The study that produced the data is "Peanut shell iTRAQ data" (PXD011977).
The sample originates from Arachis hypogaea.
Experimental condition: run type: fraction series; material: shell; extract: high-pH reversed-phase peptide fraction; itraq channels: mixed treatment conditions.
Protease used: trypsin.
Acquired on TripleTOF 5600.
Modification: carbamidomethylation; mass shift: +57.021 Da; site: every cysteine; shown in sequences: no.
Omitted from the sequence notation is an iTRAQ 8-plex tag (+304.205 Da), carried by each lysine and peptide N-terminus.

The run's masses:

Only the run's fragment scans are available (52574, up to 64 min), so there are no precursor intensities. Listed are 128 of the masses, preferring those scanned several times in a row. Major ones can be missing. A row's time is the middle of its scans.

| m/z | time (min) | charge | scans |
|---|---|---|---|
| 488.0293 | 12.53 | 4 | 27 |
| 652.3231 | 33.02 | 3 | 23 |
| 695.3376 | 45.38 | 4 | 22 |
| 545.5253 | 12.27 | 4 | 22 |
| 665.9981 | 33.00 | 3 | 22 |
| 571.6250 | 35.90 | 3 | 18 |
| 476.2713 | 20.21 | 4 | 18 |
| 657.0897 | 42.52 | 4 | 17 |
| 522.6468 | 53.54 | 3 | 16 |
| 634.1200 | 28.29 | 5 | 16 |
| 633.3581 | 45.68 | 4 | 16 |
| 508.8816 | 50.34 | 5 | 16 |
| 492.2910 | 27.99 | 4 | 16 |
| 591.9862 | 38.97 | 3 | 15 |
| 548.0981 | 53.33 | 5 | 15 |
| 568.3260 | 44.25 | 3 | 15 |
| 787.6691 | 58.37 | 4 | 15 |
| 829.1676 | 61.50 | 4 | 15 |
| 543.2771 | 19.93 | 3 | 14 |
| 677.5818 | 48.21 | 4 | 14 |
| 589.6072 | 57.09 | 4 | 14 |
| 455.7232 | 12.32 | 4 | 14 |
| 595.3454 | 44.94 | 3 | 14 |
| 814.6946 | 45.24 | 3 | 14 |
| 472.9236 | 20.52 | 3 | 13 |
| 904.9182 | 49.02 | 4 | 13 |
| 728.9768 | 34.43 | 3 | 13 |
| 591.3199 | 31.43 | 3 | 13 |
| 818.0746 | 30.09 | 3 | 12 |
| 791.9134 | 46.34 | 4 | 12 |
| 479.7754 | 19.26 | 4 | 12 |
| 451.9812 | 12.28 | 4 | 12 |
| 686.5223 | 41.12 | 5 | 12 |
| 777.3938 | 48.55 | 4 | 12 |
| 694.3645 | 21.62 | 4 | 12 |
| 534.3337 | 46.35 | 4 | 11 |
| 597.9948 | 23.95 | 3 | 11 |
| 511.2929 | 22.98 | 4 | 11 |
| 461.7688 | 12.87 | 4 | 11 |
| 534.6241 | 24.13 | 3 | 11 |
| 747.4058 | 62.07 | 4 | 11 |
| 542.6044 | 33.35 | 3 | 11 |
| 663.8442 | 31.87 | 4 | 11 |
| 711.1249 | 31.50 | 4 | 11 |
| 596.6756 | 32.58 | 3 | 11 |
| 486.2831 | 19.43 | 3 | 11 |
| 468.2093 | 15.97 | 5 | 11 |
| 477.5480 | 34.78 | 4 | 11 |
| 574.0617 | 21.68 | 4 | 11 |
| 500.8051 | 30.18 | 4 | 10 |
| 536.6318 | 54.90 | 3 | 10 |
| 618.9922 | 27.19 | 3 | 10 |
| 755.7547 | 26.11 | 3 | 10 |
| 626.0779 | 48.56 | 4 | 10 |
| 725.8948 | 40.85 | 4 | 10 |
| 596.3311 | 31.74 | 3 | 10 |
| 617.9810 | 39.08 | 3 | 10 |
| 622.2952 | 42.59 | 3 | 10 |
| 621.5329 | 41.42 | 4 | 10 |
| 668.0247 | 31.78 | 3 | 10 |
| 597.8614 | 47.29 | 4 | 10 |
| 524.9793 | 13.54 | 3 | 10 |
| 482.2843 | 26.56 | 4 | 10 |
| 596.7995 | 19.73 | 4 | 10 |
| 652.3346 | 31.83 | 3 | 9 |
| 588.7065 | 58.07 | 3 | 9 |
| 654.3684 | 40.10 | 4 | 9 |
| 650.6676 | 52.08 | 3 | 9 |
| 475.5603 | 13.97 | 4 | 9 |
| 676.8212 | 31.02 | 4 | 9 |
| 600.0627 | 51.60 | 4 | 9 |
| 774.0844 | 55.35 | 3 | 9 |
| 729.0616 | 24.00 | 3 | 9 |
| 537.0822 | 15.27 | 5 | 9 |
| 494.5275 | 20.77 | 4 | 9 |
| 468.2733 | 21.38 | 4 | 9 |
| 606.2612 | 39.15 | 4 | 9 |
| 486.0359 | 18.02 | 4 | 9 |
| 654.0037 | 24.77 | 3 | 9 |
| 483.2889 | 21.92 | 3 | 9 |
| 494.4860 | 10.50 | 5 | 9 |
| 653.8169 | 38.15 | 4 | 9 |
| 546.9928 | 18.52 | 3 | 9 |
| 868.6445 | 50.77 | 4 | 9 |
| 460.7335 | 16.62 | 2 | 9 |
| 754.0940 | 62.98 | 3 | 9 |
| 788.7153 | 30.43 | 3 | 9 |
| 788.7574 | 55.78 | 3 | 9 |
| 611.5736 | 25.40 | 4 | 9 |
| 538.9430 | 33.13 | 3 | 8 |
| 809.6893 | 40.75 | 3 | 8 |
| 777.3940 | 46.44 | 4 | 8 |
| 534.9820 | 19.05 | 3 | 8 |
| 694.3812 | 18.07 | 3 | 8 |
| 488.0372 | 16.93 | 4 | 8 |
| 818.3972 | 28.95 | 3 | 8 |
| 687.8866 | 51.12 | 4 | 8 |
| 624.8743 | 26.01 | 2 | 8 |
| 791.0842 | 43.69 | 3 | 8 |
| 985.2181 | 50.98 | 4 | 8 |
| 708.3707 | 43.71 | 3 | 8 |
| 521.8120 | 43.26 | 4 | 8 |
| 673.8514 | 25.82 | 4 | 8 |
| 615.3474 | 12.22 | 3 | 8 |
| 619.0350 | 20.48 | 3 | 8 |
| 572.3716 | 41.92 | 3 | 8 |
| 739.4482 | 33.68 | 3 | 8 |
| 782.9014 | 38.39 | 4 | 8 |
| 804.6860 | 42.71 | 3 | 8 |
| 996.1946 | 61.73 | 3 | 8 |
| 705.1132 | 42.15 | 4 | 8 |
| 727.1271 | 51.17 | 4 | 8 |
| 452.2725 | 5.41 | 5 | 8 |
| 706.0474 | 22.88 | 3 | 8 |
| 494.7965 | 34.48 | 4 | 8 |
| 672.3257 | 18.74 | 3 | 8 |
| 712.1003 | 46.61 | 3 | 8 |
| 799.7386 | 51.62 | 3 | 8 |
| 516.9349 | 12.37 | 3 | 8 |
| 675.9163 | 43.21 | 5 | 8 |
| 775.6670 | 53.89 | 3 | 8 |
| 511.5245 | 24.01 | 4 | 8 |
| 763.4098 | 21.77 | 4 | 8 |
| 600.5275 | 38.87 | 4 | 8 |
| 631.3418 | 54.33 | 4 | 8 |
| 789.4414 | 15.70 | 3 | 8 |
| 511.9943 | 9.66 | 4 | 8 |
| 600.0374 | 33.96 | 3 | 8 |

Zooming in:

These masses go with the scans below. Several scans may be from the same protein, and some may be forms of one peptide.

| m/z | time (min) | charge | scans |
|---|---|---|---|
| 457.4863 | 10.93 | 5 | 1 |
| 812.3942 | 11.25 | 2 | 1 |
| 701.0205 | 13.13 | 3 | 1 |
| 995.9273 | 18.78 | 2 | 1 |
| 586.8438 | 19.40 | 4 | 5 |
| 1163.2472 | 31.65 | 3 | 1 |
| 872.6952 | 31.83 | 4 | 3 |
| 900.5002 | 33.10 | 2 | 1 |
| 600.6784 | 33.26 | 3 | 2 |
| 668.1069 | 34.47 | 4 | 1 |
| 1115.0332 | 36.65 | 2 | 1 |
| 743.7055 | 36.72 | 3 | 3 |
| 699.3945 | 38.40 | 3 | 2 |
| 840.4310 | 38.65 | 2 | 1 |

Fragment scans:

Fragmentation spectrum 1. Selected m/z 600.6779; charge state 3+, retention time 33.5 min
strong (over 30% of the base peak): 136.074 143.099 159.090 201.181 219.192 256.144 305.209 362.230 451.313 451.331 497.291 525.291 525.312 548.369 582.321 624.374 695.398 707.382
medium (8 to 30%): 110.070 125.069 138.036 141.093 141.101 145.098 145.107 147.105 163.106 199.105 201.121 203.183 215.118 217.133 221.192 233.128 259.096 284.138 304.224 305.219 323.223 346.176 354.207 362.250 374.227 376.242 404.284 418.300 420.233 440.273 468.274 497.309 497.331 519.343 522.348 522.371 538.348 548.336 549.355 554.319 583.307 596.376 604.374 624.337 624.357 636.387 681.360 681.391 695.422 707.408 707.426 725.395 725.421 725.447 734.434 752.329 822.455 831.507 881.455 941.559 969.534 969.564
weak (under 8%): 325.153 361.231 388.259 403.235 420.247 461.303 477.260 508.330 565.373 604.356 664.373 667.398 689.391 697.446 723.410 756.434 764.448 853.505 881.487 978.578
What each peak is: 136.074 (imm Y), 159.090 (imm W), 305.209 (cleaved tag), 346.176 (internal TPF), 362.230 (b1), 451.313 (y1), 497.309 (a2), 525.291 (b2), 548.369 (y2), 596.376 (a3), 624.374 (b3), 707.408 (b4-18), 725.421 (b4), 822.455 (b5), 831.507 (y4), 969.534 (b6), 978.578 (y5)
Candidate sequences:
#1 GYVTPFPWPK | almost certain, 99%

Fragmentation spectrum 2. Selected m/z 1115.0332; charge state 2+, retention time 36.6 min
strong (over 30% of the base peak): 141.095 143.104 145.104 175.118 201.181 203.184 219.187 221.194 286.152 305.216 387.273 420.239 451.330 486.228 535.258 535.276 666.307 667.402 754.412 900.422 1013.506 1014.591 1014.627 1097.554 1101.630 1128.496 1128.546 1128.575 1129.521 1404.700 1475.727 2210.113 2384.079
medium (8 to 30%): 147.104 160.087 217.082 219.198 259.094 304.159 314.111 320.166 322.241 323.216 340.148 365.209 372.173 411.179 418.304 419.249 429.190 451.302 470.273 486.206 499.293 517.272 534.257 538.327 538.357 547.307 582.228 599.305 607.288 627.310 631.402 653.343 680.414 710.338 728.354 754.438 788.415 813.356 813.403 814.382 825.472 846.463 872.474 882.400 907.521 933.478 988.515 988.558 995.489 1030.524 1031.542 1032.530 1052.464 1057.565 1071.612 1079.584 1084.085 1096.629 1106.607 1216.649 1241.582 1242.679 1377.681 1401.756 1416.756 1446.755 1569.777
What each peak is: 305.216 (cleaved tag), 420.239 (b1), 451.330 (y1), 535.258 (b2), 538.357 (y2), 666.307 (b3), 667.402 (y3), 754.412 (y4), 825.472 (y5), 882.400 (b5-18), 900.422 (b5), 988.515 (y6), 995.489 (b6-18), 1013.506 (b6), 1101.630 (y7), 1128.546 (b7), 1216.649 (y8), 1241.582 (b8), 1404.700 (b9), 1416.756 (y10), 1475.727 (b10)
Candidate sequences:
#1 DDMFSLDLYASESK | almost certain, 99%

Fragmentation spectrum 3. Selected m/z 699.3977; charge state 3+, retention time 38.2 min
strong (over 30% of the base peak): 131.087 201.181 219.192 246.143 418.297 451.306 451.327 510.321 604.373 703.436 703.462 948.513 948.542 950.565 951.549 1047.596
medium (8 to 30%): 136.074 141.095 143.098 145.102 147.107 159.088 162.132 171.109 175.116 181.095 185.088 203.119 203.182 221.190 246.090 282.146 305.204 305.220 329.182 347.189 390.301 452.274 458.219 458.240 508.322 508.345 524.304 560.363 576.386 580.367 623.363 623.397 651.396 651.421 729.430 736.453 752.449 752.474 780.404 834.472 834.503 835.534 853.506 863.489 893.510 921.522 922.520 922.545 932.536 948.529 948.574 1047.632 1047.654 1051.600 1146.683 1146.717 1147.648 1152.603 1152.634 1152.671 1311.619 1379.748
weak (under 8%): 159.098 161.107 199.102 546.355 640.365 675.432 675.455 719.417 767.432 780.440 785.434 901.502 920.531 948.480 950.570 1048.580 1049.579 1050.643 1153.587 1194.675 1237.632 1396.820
What each peak is: 390.301 (a1), 418.297 (b1), 451.327 (y1), 576.386 (a2), 580.367 (y2), 604.373 (b2), 623.363 (y9-17^2), 651.396 (y3), 675.455 (a3), 703.436 (b3), 752.449 (y4), 834.472 (b4), 853.506 (y5), 920.531 (a5), 932.536 (y6-18), 948.529 (b5), 950.565 (y6), 1047.596 (b6), 1146.683 (b7)
Candidate sequences:
#1 LWVMNVVPTTAEK | almost certain, 99%

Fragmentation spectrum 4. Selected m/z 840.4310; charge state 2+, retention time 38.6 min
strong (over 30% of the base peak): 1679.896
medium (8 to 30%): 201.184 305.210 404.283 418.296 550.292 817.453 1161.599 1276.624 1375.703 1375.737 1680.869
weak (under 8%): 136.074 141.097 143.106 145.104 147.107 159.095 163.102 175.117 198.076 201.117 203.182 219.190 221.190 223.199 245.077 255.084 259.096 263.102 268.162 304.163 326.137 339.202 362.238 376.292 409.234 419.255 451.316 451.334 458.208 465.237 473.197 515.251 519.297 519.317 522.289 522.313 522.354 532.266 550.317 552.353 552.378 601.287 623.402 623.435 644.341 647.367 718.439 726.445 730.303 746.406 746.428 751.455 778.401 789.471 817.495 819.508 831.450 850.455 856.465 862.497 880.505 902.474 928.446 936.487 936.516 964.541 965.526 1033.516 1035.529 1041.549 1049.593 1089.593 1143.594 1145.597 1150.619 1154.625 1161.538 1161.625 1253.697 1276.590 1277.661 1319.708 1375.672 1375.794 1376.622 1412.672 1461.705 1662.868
What each peak is: 175.117 (y1), 376.292 (a1), 404.283 (b1), 458.208 (y3-17), 519.317 (b2), 532.266 (y4), 647.367 (b3), 778.401 (b4), 831.450 (y7), 902.474 (y8), 936.487 (b6), 1033.516 (y9), 1143.594 (y10-18), 1161.599 (y10), 1276.624 (y11), 1319.708 (b10), 1679.896 (p)
Candidate sequences:
#1 VDQMASLVGNWR | almost certain, 99%

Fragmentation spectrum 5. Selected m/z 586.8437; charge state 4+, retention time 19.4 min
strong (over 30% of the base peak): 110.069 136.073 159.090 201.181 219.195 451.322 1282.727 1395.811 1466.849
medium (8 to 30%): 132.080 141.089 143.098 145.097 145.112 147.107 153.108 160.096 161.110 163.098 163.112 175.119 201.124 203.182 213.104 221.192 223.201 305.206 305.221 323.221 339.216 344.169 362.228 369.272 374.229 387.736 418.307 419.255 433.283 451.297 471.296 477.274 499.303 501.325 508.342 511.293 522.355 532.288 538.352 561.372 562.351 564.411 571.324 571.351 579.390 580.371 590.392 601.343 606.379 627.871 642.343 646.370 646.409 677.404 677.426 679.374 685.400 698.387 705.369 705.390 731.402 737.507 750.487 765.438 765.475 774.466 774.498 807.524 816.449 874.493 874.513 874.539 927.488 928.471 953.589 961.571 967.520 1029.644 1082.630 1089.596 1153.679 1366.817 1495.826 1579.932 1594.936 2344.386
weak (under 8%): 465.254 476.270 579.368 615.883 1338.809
What each peak is: 159.090 (imm W), 451.322 (y1), 561.372 (y2-18), 562.351 (y2-17), 579.368 (y2), 698.387 (b7^2), 737.507 (b1), 765.475 (y3), 807.524 (b2-17), 874.493 (b10-18^2), 953.589 (b3), 1082.630 (b4), 1153.679 (b5), 1282.727 (b6), 1395.811 (b7), 1466.849 (b8), 1579.932 (b9), 2344.386 (p)
Candidate sequences:
#1 KSEEAEIAIWQK | almost certain, 99%

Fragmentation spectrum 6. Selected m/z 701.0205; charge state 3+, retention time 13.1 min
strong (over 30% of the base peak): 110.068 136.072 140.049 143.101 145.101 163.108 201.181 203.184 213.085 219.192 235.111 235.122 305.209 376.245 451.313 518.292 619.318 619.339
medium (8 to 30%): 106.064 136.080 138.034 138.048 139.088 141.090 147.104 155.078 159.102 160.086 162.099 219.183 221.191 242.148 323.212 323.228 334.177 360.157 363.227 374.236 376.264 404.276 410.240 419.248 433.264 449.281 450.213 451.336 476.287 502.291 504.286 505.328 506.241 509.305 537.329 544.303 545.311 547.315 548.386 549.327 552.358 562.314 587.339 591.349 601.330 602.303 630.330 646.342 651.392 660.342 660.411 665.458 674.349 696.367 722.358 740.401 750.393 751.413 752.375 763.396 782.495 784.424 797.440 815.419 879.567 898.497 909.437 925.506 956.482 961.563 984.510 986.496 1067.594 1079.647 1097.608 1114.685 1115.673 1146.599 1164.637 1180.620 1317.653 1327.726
What each peak is: -
Candidate sequences: no peptide assigned

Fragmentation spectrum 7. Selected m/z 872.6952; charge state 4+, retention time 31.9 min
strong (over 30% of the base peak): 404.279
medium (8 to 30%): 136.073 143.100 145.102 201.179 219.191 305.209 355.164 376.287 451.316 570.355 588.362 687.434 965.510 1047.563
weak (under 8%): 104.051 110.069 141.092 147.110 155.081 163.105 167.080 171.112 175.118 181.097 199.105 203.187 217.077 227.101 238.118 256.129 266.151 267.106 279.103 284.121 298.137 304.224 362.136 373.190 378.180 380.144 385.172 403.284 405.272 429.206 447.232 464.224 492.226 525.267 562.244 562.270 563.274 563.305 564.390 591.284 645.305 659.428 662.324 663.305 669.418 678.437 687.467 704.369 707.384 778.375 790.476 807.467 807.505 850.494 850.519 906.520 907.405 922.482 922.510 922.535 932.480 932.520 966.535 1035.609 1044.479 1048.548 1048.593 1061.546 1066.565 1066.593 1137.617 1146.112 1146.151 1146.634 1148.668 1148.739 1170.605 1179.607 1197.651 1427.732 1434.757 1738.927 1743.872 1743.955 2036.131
What each peak is: 104.051 (imm M), 110.069 (imm H), 136.073 (imm Y), 238.118 (internal PTG-18), 256.129 (internal PTG), 284.121 (internal GPE), 298.137 (internal PEA), 305.209 (cleaved tag), 376.287 (a1), 380.144 (internal YDT), 385.172 (internal TGPE), 404.279 (b1), 451.316 (y1), 562.244 (internal PSVYD), 564.390 (y2), 570.355 (b3-18), 588.362 (b3), 591.284 (internal PQEHV), 669.418 (b4-18), 678.437 (y3), 687.434 (b4), 704.369 (internal PQEHVI), 790.476 (y4-17), 850.494 (b5), 922.510 (y5), 965.510 (b6), 1035.609 (y6), 1048.548 (b7-18), 1066.565 (b7), 1137.617 (y18-17^2), 1146.112 (y18^2), 1148.668 (y7), 1179.607 (b8-18), 1738.927 (y12), 2036.131 (y15)
Candidate sequences:
#1 VPSVYDTMPTGPEAPQEHVILDENIK | almost certain, 99%

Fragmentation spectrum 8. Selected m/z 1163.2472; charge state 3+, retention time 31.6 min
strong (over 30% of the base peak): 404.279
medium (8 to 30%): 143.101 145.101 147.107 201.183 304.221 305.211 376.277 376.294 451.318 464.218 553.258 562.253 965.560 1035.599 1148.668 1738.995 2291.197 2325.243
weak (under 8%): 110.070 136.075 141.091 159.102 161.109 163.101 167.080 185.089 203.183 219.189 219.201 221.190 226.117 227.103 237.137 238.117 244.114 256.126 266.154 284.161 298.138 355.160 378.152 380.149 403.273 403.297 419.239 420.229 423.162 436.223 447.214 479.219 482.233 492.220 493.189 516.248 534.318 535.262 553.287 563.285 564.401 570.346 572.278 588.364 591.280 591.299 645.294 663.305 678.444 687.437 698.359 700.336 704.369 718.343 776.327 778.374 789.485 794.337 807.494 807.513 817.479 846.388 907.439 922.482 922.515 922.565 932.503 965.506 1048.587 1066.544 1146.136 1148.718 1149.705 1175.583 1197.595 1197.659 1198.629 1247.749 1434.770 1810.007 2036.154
The same neutral mass as scan 7, at another charge and at about the same time. Recurring here: scan 7's b4, b6, y1, y2, y3, y5, y6 and y7.
What each peak is: 110.070 (imm H), 136.075 (imm Y), 284.161 (internal PSV), 298.138 (internal PEA), 305.211 (cleaved tag), 355.160 (internal PQE), 404.279 (b1), 451.318 (y1), 492.220 (internal PQEH), 553.258 (internal PTGPEA), 562.253 (internal PSVYD), 564.401 (y2), 570.346 (b3-18), 588.364 (b3), 678.444 (y3), 687.437 (b4), 704.369 (internal PQEHVI), 789.485 (y4-18), 807.494 (y4), 922.515 (y5), 965.506 (b6), 1035.599 (y6), 1148.668 (y7), 1197.595 (b8), 1247.749 (y8), 1738.995 (y12), 1810.007 (y13), 2291.197 (y18)
Candidate sequences:
#1 VPSVYDTMPTGPEAPQEHVILDENIK | almost certain, 99%

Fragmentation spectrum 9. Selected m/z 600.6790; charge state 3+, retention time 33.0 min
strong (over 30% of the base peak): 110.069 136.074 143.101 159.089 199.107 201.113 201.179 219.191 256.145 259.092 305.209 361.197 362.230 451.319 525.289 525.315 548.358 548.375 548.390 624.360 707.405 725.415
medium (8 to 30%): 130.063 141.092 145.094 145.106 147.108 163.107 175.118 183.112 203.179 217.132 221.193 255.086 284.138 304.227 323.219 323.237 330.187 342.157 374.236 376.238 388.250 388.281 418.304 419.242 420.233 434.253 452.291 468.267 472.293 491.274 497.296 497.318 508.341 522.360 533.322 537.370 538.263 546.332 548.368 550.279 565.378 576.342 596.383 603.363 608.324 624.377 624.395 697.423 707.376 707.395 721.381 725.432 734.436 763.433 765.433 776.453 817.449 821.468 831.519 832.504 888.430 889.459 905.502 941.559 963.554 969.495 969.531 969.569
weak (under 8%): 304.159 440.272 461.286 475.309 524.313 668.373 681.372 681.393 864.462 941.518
Same precursor as scan 1 and at about the same time. Recurring here: scan 1's b1, b2, b3, b4, b6, y1, y2 and y4.
What each peak is: 136.074 (imm Y), 159.089 (imm W), 305.209 (cleaved tag), 362.230 (b1), 451.319 (y1), 497.296 (a2), 525.289 (b2), 548.368 (y2), 624.360 (b3), 707.405 (b4-18), 725.415 (b4), 734.436 (y3), 831.519 (y4), 969.531 (b6)
Candidate sequences:
#1 GYVTPFPWPK | almost certain, 99%

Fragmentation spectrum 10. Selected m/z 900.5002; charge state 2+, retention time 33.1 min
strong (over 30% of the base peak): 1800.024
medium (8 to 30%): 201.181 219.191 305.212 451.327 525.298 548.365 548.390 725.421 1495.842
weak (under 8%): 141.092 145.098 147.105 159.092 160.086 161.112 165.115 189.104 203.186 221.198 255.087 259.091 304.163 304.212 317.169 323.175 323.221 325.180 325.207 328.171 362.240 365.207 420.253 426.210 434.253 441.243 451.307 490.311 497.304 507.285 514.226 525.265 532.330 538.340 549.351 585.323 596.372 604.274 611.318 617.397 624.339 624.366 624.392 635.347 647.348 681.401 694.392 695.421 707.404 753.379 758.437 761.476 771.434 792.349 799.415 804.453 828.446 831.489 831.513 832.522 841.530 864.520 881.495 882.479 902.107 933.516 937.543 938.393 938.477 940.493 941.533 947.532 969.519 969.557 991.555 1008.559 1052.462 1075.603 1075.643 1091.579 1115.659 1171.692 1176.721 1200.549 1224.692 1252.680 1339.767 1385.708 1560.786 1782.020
Same neutral mass as scan 1, at another charge and at about the same time. Recurring here: scan 1's b2, b3, b4, b6, y2 and y4.
What each peak is: 159.092 (imm W), 362.240 (b1), 451.327 (y1), 497.304 (a2), 507.285 (b2-18), 525.298 (b2), 548.365 (y2), 596.372 (a3), 624.366 (b3), 707.404 (b4-18), 725.421 (b4), 804.453 (b5-18), 831.513 (y4), 969.519 (b6), 1075.643 (y6), 1224.692 (a8), 1252.680 (b8)
Candidate sequences:
#1 GYVTPFPWPK | almost certain, 99%

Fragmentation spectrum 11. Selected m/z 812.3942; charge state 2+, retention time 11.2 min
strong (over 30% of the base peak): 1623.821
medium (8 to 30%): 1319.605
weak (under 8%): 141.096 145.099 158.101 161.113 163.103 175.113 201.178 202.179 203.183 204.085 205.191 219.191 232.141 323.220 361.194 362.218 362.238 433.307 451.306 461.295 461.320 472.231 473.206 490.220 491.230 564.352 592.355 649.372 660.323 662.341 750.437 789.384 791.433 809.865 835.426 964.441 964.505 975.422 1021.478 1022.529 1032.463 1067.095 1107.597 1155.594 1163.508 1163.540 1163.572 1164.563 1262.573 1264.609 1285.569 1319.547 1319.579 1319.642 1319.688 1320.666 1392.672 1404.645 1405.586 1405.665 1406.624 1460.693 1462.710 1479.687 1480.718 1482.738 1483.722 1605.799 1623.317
What each peak is: 232.141 (y2), 362.238 (b1), 433.307 (a2), 461.295 (b2), 473.206 (y4-17), 490.220 (y4), 564.352 (a3), 649.372 (b4), 660.323 (y6), 789.384 (y7), 835.426 (b6), 975.422 (y9), 1021.478 (b8), 1032.463 (y10), 1163.508 (y11), 1262.573 (y12), 1392.672 (b11)
Candidate sequences:
#1 GVMGGEEGIEEGR | almost certain, 99%

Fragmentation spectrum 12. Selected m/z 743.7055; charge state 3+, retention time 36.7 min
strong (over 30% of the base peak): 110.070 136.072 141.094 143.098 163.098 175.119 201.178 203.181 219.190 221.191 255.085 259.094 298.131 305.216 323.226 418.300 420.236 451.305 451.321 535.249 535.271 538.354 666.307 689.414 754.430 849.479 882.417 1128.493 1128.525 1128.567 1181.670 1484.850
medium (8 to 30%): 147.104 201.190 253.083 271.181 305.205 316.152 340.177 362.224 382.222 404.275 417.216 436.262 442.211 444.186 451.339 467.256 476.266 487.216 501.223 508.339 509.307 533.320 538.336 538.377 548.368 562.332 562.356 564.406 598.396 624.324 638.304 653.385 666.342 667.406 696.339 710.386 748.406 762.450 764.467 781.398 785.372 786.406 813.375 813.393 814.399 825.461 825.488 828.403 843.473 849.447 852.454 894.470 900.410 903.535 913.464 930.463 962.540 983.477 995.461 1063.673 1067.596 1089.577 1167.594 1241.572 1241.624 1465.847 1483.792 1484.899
Same neutral mass as scan 2, in a different charge state and at about the same time. Recurring here: scan 2's b3, b5, b7, y1, y2, y3, y4 and y5.
What each peak is: 305.216 (cleaved tag), 420.236 (b1), 451.321 (y1), 535.271 (b2), 538.354 (y2), 638.304 (a3), 666.307 (b3), 667.406 (y3), 754.430 (y4), 813.375 (b4), 825.461 (y5), 882.417 (b5-18), 900.410 (b5), 995.461 (b6-18), 1128.525 (b7), 1241.624 (b8)
Candidate sequences:
#1 DDMFSLDLYASESK | almost certain, 99%

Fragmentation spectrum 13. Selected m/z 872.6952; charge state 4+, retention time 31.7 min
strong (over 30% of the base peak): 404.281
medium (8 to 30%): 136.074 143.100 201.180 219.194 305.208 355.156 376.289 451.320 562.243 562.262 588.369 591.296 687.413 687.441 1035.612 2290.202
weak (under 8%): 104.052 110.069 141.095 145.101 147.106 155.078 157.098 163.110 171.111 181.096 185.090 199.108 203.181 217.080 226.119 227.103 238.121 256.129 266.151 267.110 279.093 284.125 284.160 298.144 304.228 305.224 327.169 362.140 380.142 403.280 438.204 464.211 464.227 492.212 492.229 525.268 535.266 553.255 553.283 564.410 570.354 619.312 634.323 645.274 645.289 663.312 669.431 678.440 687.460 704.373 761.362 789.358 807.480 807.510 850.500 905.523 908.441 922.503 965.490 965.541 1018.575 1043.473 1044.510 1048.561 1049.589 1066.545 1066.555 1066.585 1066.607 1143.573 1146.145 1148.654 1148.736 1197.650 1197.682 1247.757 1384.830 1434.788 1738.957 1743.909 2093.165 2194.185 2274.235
The same precursor as scan 7 and at about the same time. Shared peaks include that scan's b4, b5, b7, y1, y3, y5, y6 and y12.
What each peak is: 104.052 (imm M), 110.069 (imm H), 136.074 (imm Y), 199.108 (internal PT), 226.119 (internal PQ), 227.103 (internal PE), 238.121 (internal PTG-18), 256.129 (internal PTG), 266.151 (internal PSV-18), 267.110 (internal EH), 284.125 (internal GPE), 284.160 (internal PSV), 298.144 (internal PEA), 376.289 (a1), 404.281 (b1), 451.320 (y1), 564.410 (y2), 570.354 (b3-18), 588.369 (b3), 669.431 (b4-18), 678.440 (y3), 687.441 (b4), 704.373 (internal PQEHVI), 807.480 (y4), 850.500 (b5), 922.503 (y5), 965.541 (b6), 1018.575 (y6-17), 1035.612 (y6), 1048.561 (b7-18), 1066.585 (b7), 1247.757 (y8), 1384.830 (y9), 1738.957 (y12), 2194.185 (y17), 2274.235 (y18-17)
Candidate sequences:
#1 VPSVYDTMPTGPEAPQEHVILDENIK | almost certain, 99%

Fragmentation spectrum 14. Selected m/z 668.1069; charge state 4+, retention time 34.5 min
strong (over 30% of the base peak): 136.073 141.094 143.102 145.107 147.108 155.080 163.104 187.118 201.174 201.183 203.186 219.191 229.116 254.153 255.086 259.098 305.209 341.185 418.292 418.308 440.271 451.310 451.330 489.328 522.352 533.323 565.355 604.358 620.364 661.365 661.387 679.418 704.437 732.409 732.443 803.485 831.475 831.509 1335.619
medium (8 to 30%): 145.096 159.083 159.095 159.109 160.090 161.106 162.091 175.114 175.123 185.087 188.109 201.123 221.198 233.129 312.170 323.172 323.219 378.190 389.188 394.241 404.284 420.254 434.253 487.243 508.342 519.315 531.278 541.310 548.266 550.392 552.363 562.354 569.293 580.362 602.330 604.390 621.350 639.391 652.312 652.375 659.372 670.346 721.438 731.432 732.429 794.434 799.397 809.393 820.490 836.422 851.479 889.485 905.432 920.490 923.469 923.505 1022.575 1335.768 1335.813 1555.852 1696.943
What each peak is: 305.209 (cleaved tag), 418.292 (b1), 451.310 (y1), 489.328 (b2), 565.355 (y2), 604.358 (b3), 661.387 (b4), 732.429 (b5), 794.434 (y4), 803.485 (a6), 831.475 (b6), 923.469 (y5)
Candidate sequences:
#1 IAN[+0.9840]GAVPGVSVETFVEDNNK | almost certain, 99%

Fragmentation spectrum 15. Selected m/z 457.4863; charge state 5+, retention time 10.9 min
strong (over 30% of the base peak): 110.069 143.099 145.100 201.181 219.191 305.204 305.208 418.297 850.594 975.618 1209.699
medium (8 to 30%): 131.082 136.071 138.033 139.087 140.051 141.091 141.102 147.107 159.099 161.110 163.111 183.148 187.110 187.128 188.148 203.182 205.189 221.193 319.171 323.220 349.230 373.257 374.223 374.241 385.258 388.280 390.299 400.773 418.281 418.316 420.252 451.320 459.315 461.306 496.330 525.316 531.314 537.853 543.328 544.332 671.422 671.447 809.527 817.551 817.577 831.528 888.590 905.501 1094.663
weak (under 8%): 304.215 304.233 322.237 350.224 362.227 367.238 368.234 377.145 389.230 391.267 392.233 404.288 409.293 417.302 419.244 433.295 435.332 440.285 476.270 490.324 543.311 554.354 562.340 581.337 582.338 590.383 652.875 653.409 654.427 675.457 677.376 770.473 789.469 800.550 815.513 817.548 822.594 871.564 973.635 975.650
What each peak is: 304.215 (y2^2), 390.299 (a1), 400.773 (y4-17^2), 418.297 (b1), 451.320 (y1), 490.324 (b3^2), 537.853 (y7^2), 590.383 (y2-17), 652.875 (y9^2), 677.376 (internal KED), 817.551 (y4), 822.594 (a2), 850.594 (b2), 871.564 (y5-17), 888.590 (y5), 975.618 (y6), 1094.663 (b4), 1209.699 (b5)
Candidate sequences:
#1 IKEDDVSAPLRK | almost certain, 99%

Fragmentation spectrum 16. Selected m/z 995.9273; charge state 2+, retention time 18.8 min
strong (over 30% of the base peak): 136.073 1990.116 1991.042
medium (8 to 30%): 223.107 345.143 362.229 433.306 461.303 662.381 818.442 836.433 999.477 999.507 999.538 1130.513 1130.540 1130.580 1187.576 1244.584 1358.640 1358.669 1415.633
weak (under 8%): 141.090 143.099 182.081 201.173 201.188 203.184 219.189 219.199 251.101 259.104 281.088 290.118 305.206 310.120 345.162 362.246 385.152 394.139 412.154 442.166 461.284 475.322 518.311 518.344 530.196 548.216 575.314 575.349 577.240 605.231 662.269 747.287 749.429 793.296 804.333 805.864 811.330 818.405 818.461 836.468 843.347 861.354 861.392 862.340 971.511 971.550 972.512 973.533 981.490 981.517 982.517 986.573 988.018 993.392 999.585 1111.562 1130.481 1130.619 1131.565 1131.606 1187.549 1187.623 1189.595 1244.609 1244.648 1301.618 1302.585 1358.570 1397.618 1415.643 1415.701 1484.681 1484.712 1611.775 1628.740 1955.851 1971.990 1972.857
What each peak is: 136.073 (imm Y), 182.081 (y1), 259.104 (internal GGGS), 345.143 (y2), 362.229 (b1), 433.306 (a2), 461.303 (b2), 575.349 (b4), 662.381 (b5), 747.287 (y8), 818.442 (b7-18), 836.433 (b7), 861.354 (y10), 971.511 (a8), 981.490 (b8-18), 999.507 (b8), 1130.540 (b9), 1187.576 (b10), 1244.584 (b11), 1301.618 (b12), 1358.640 (b13), 1397.618 (b14-18), 1415.643 (b14), 1484.681 (b15-18), 1628.740 (b17-18)
Candidate sequences:
#1 GVGGSSSYMGGGGGSGSYY | almost certain, 99%

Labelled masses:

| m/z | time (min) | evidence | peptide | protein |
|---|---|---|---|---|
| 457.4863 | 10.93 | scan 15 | IKEDDVSAPLRK | Prolyl endopeptidase (A0A444XV98) |
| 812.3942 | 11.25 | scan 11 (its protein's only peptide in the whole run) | GVMGGEEGIEEGR | AB hydrolase-1 domain-containing protein (A0A444X4J3) (rests on one peptide) |
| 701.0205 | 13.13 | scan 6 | not assigned | - |
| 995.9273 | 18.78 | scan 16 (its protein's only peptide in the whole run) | GVGGSSSYMGGGGGSGSYY | RRM domain-containing protein (A0A445BNN7) (rests on one peptide) |
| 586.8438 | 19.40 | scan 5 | KSEEAEIAIWQK | a variant or close relative of Methyltransferase (A0A444ZUP3) |
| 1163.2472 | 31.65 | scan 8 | VPSVYDTMPTGPEAPQEHVILDENIK | Prolyl endopeptidase (A0A444XV98) |
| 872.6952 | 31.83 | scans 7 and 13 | VPSVYDTMPTGPEAPQEHVILDENIK | Prolyl endopeptidase (A0A444XV98) |
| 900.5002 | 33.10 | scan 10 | GYVTPFPWPK | Methyltransferase (A0A444ZUP3) |
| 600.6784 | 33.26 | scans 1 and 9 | GYVTPFPWPK | Methyltransferase (A0A444ZUP3) |
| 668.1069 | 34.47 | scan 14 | IAN[+0.9840]GAVPGVSVETFVEDNNK | a variant or close relative of Methyltransferase (A0A444ZUP3) |
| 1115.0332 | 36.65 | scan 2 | DDMFSLDLYASESK | Prolyl endopeptidase (A0A444XV98) |
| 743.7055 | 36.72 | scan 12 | DDMFSLDLYASESK | Prolyl endopeptidase (A0A444XV98) |
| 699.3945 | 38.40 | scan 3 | LWVMNVVPTTAEK | Methyltransferase (A0A444ZUP3) |
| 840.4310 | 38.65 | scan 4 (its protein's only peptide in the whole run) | VDQMASLVGNWR | D-cysteine desulfhydrase (A0A445AH65) (rests on one peptide) |

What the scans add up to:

- Scans 1, 3, 5, 9, 10 and 14: 4 peptides of Methyltransferase (Ahy_B03g062566, A0A444ZUP3) or of its close relatives.
- Scans 2, 7, 8, 12, 13 and 15: 3 peptides of Prolyl endopeptidase (Ahy_B09g099617, A0A444XV98). These scans cover residues 139-150, 179-204 and 303-316 of its 776 residues.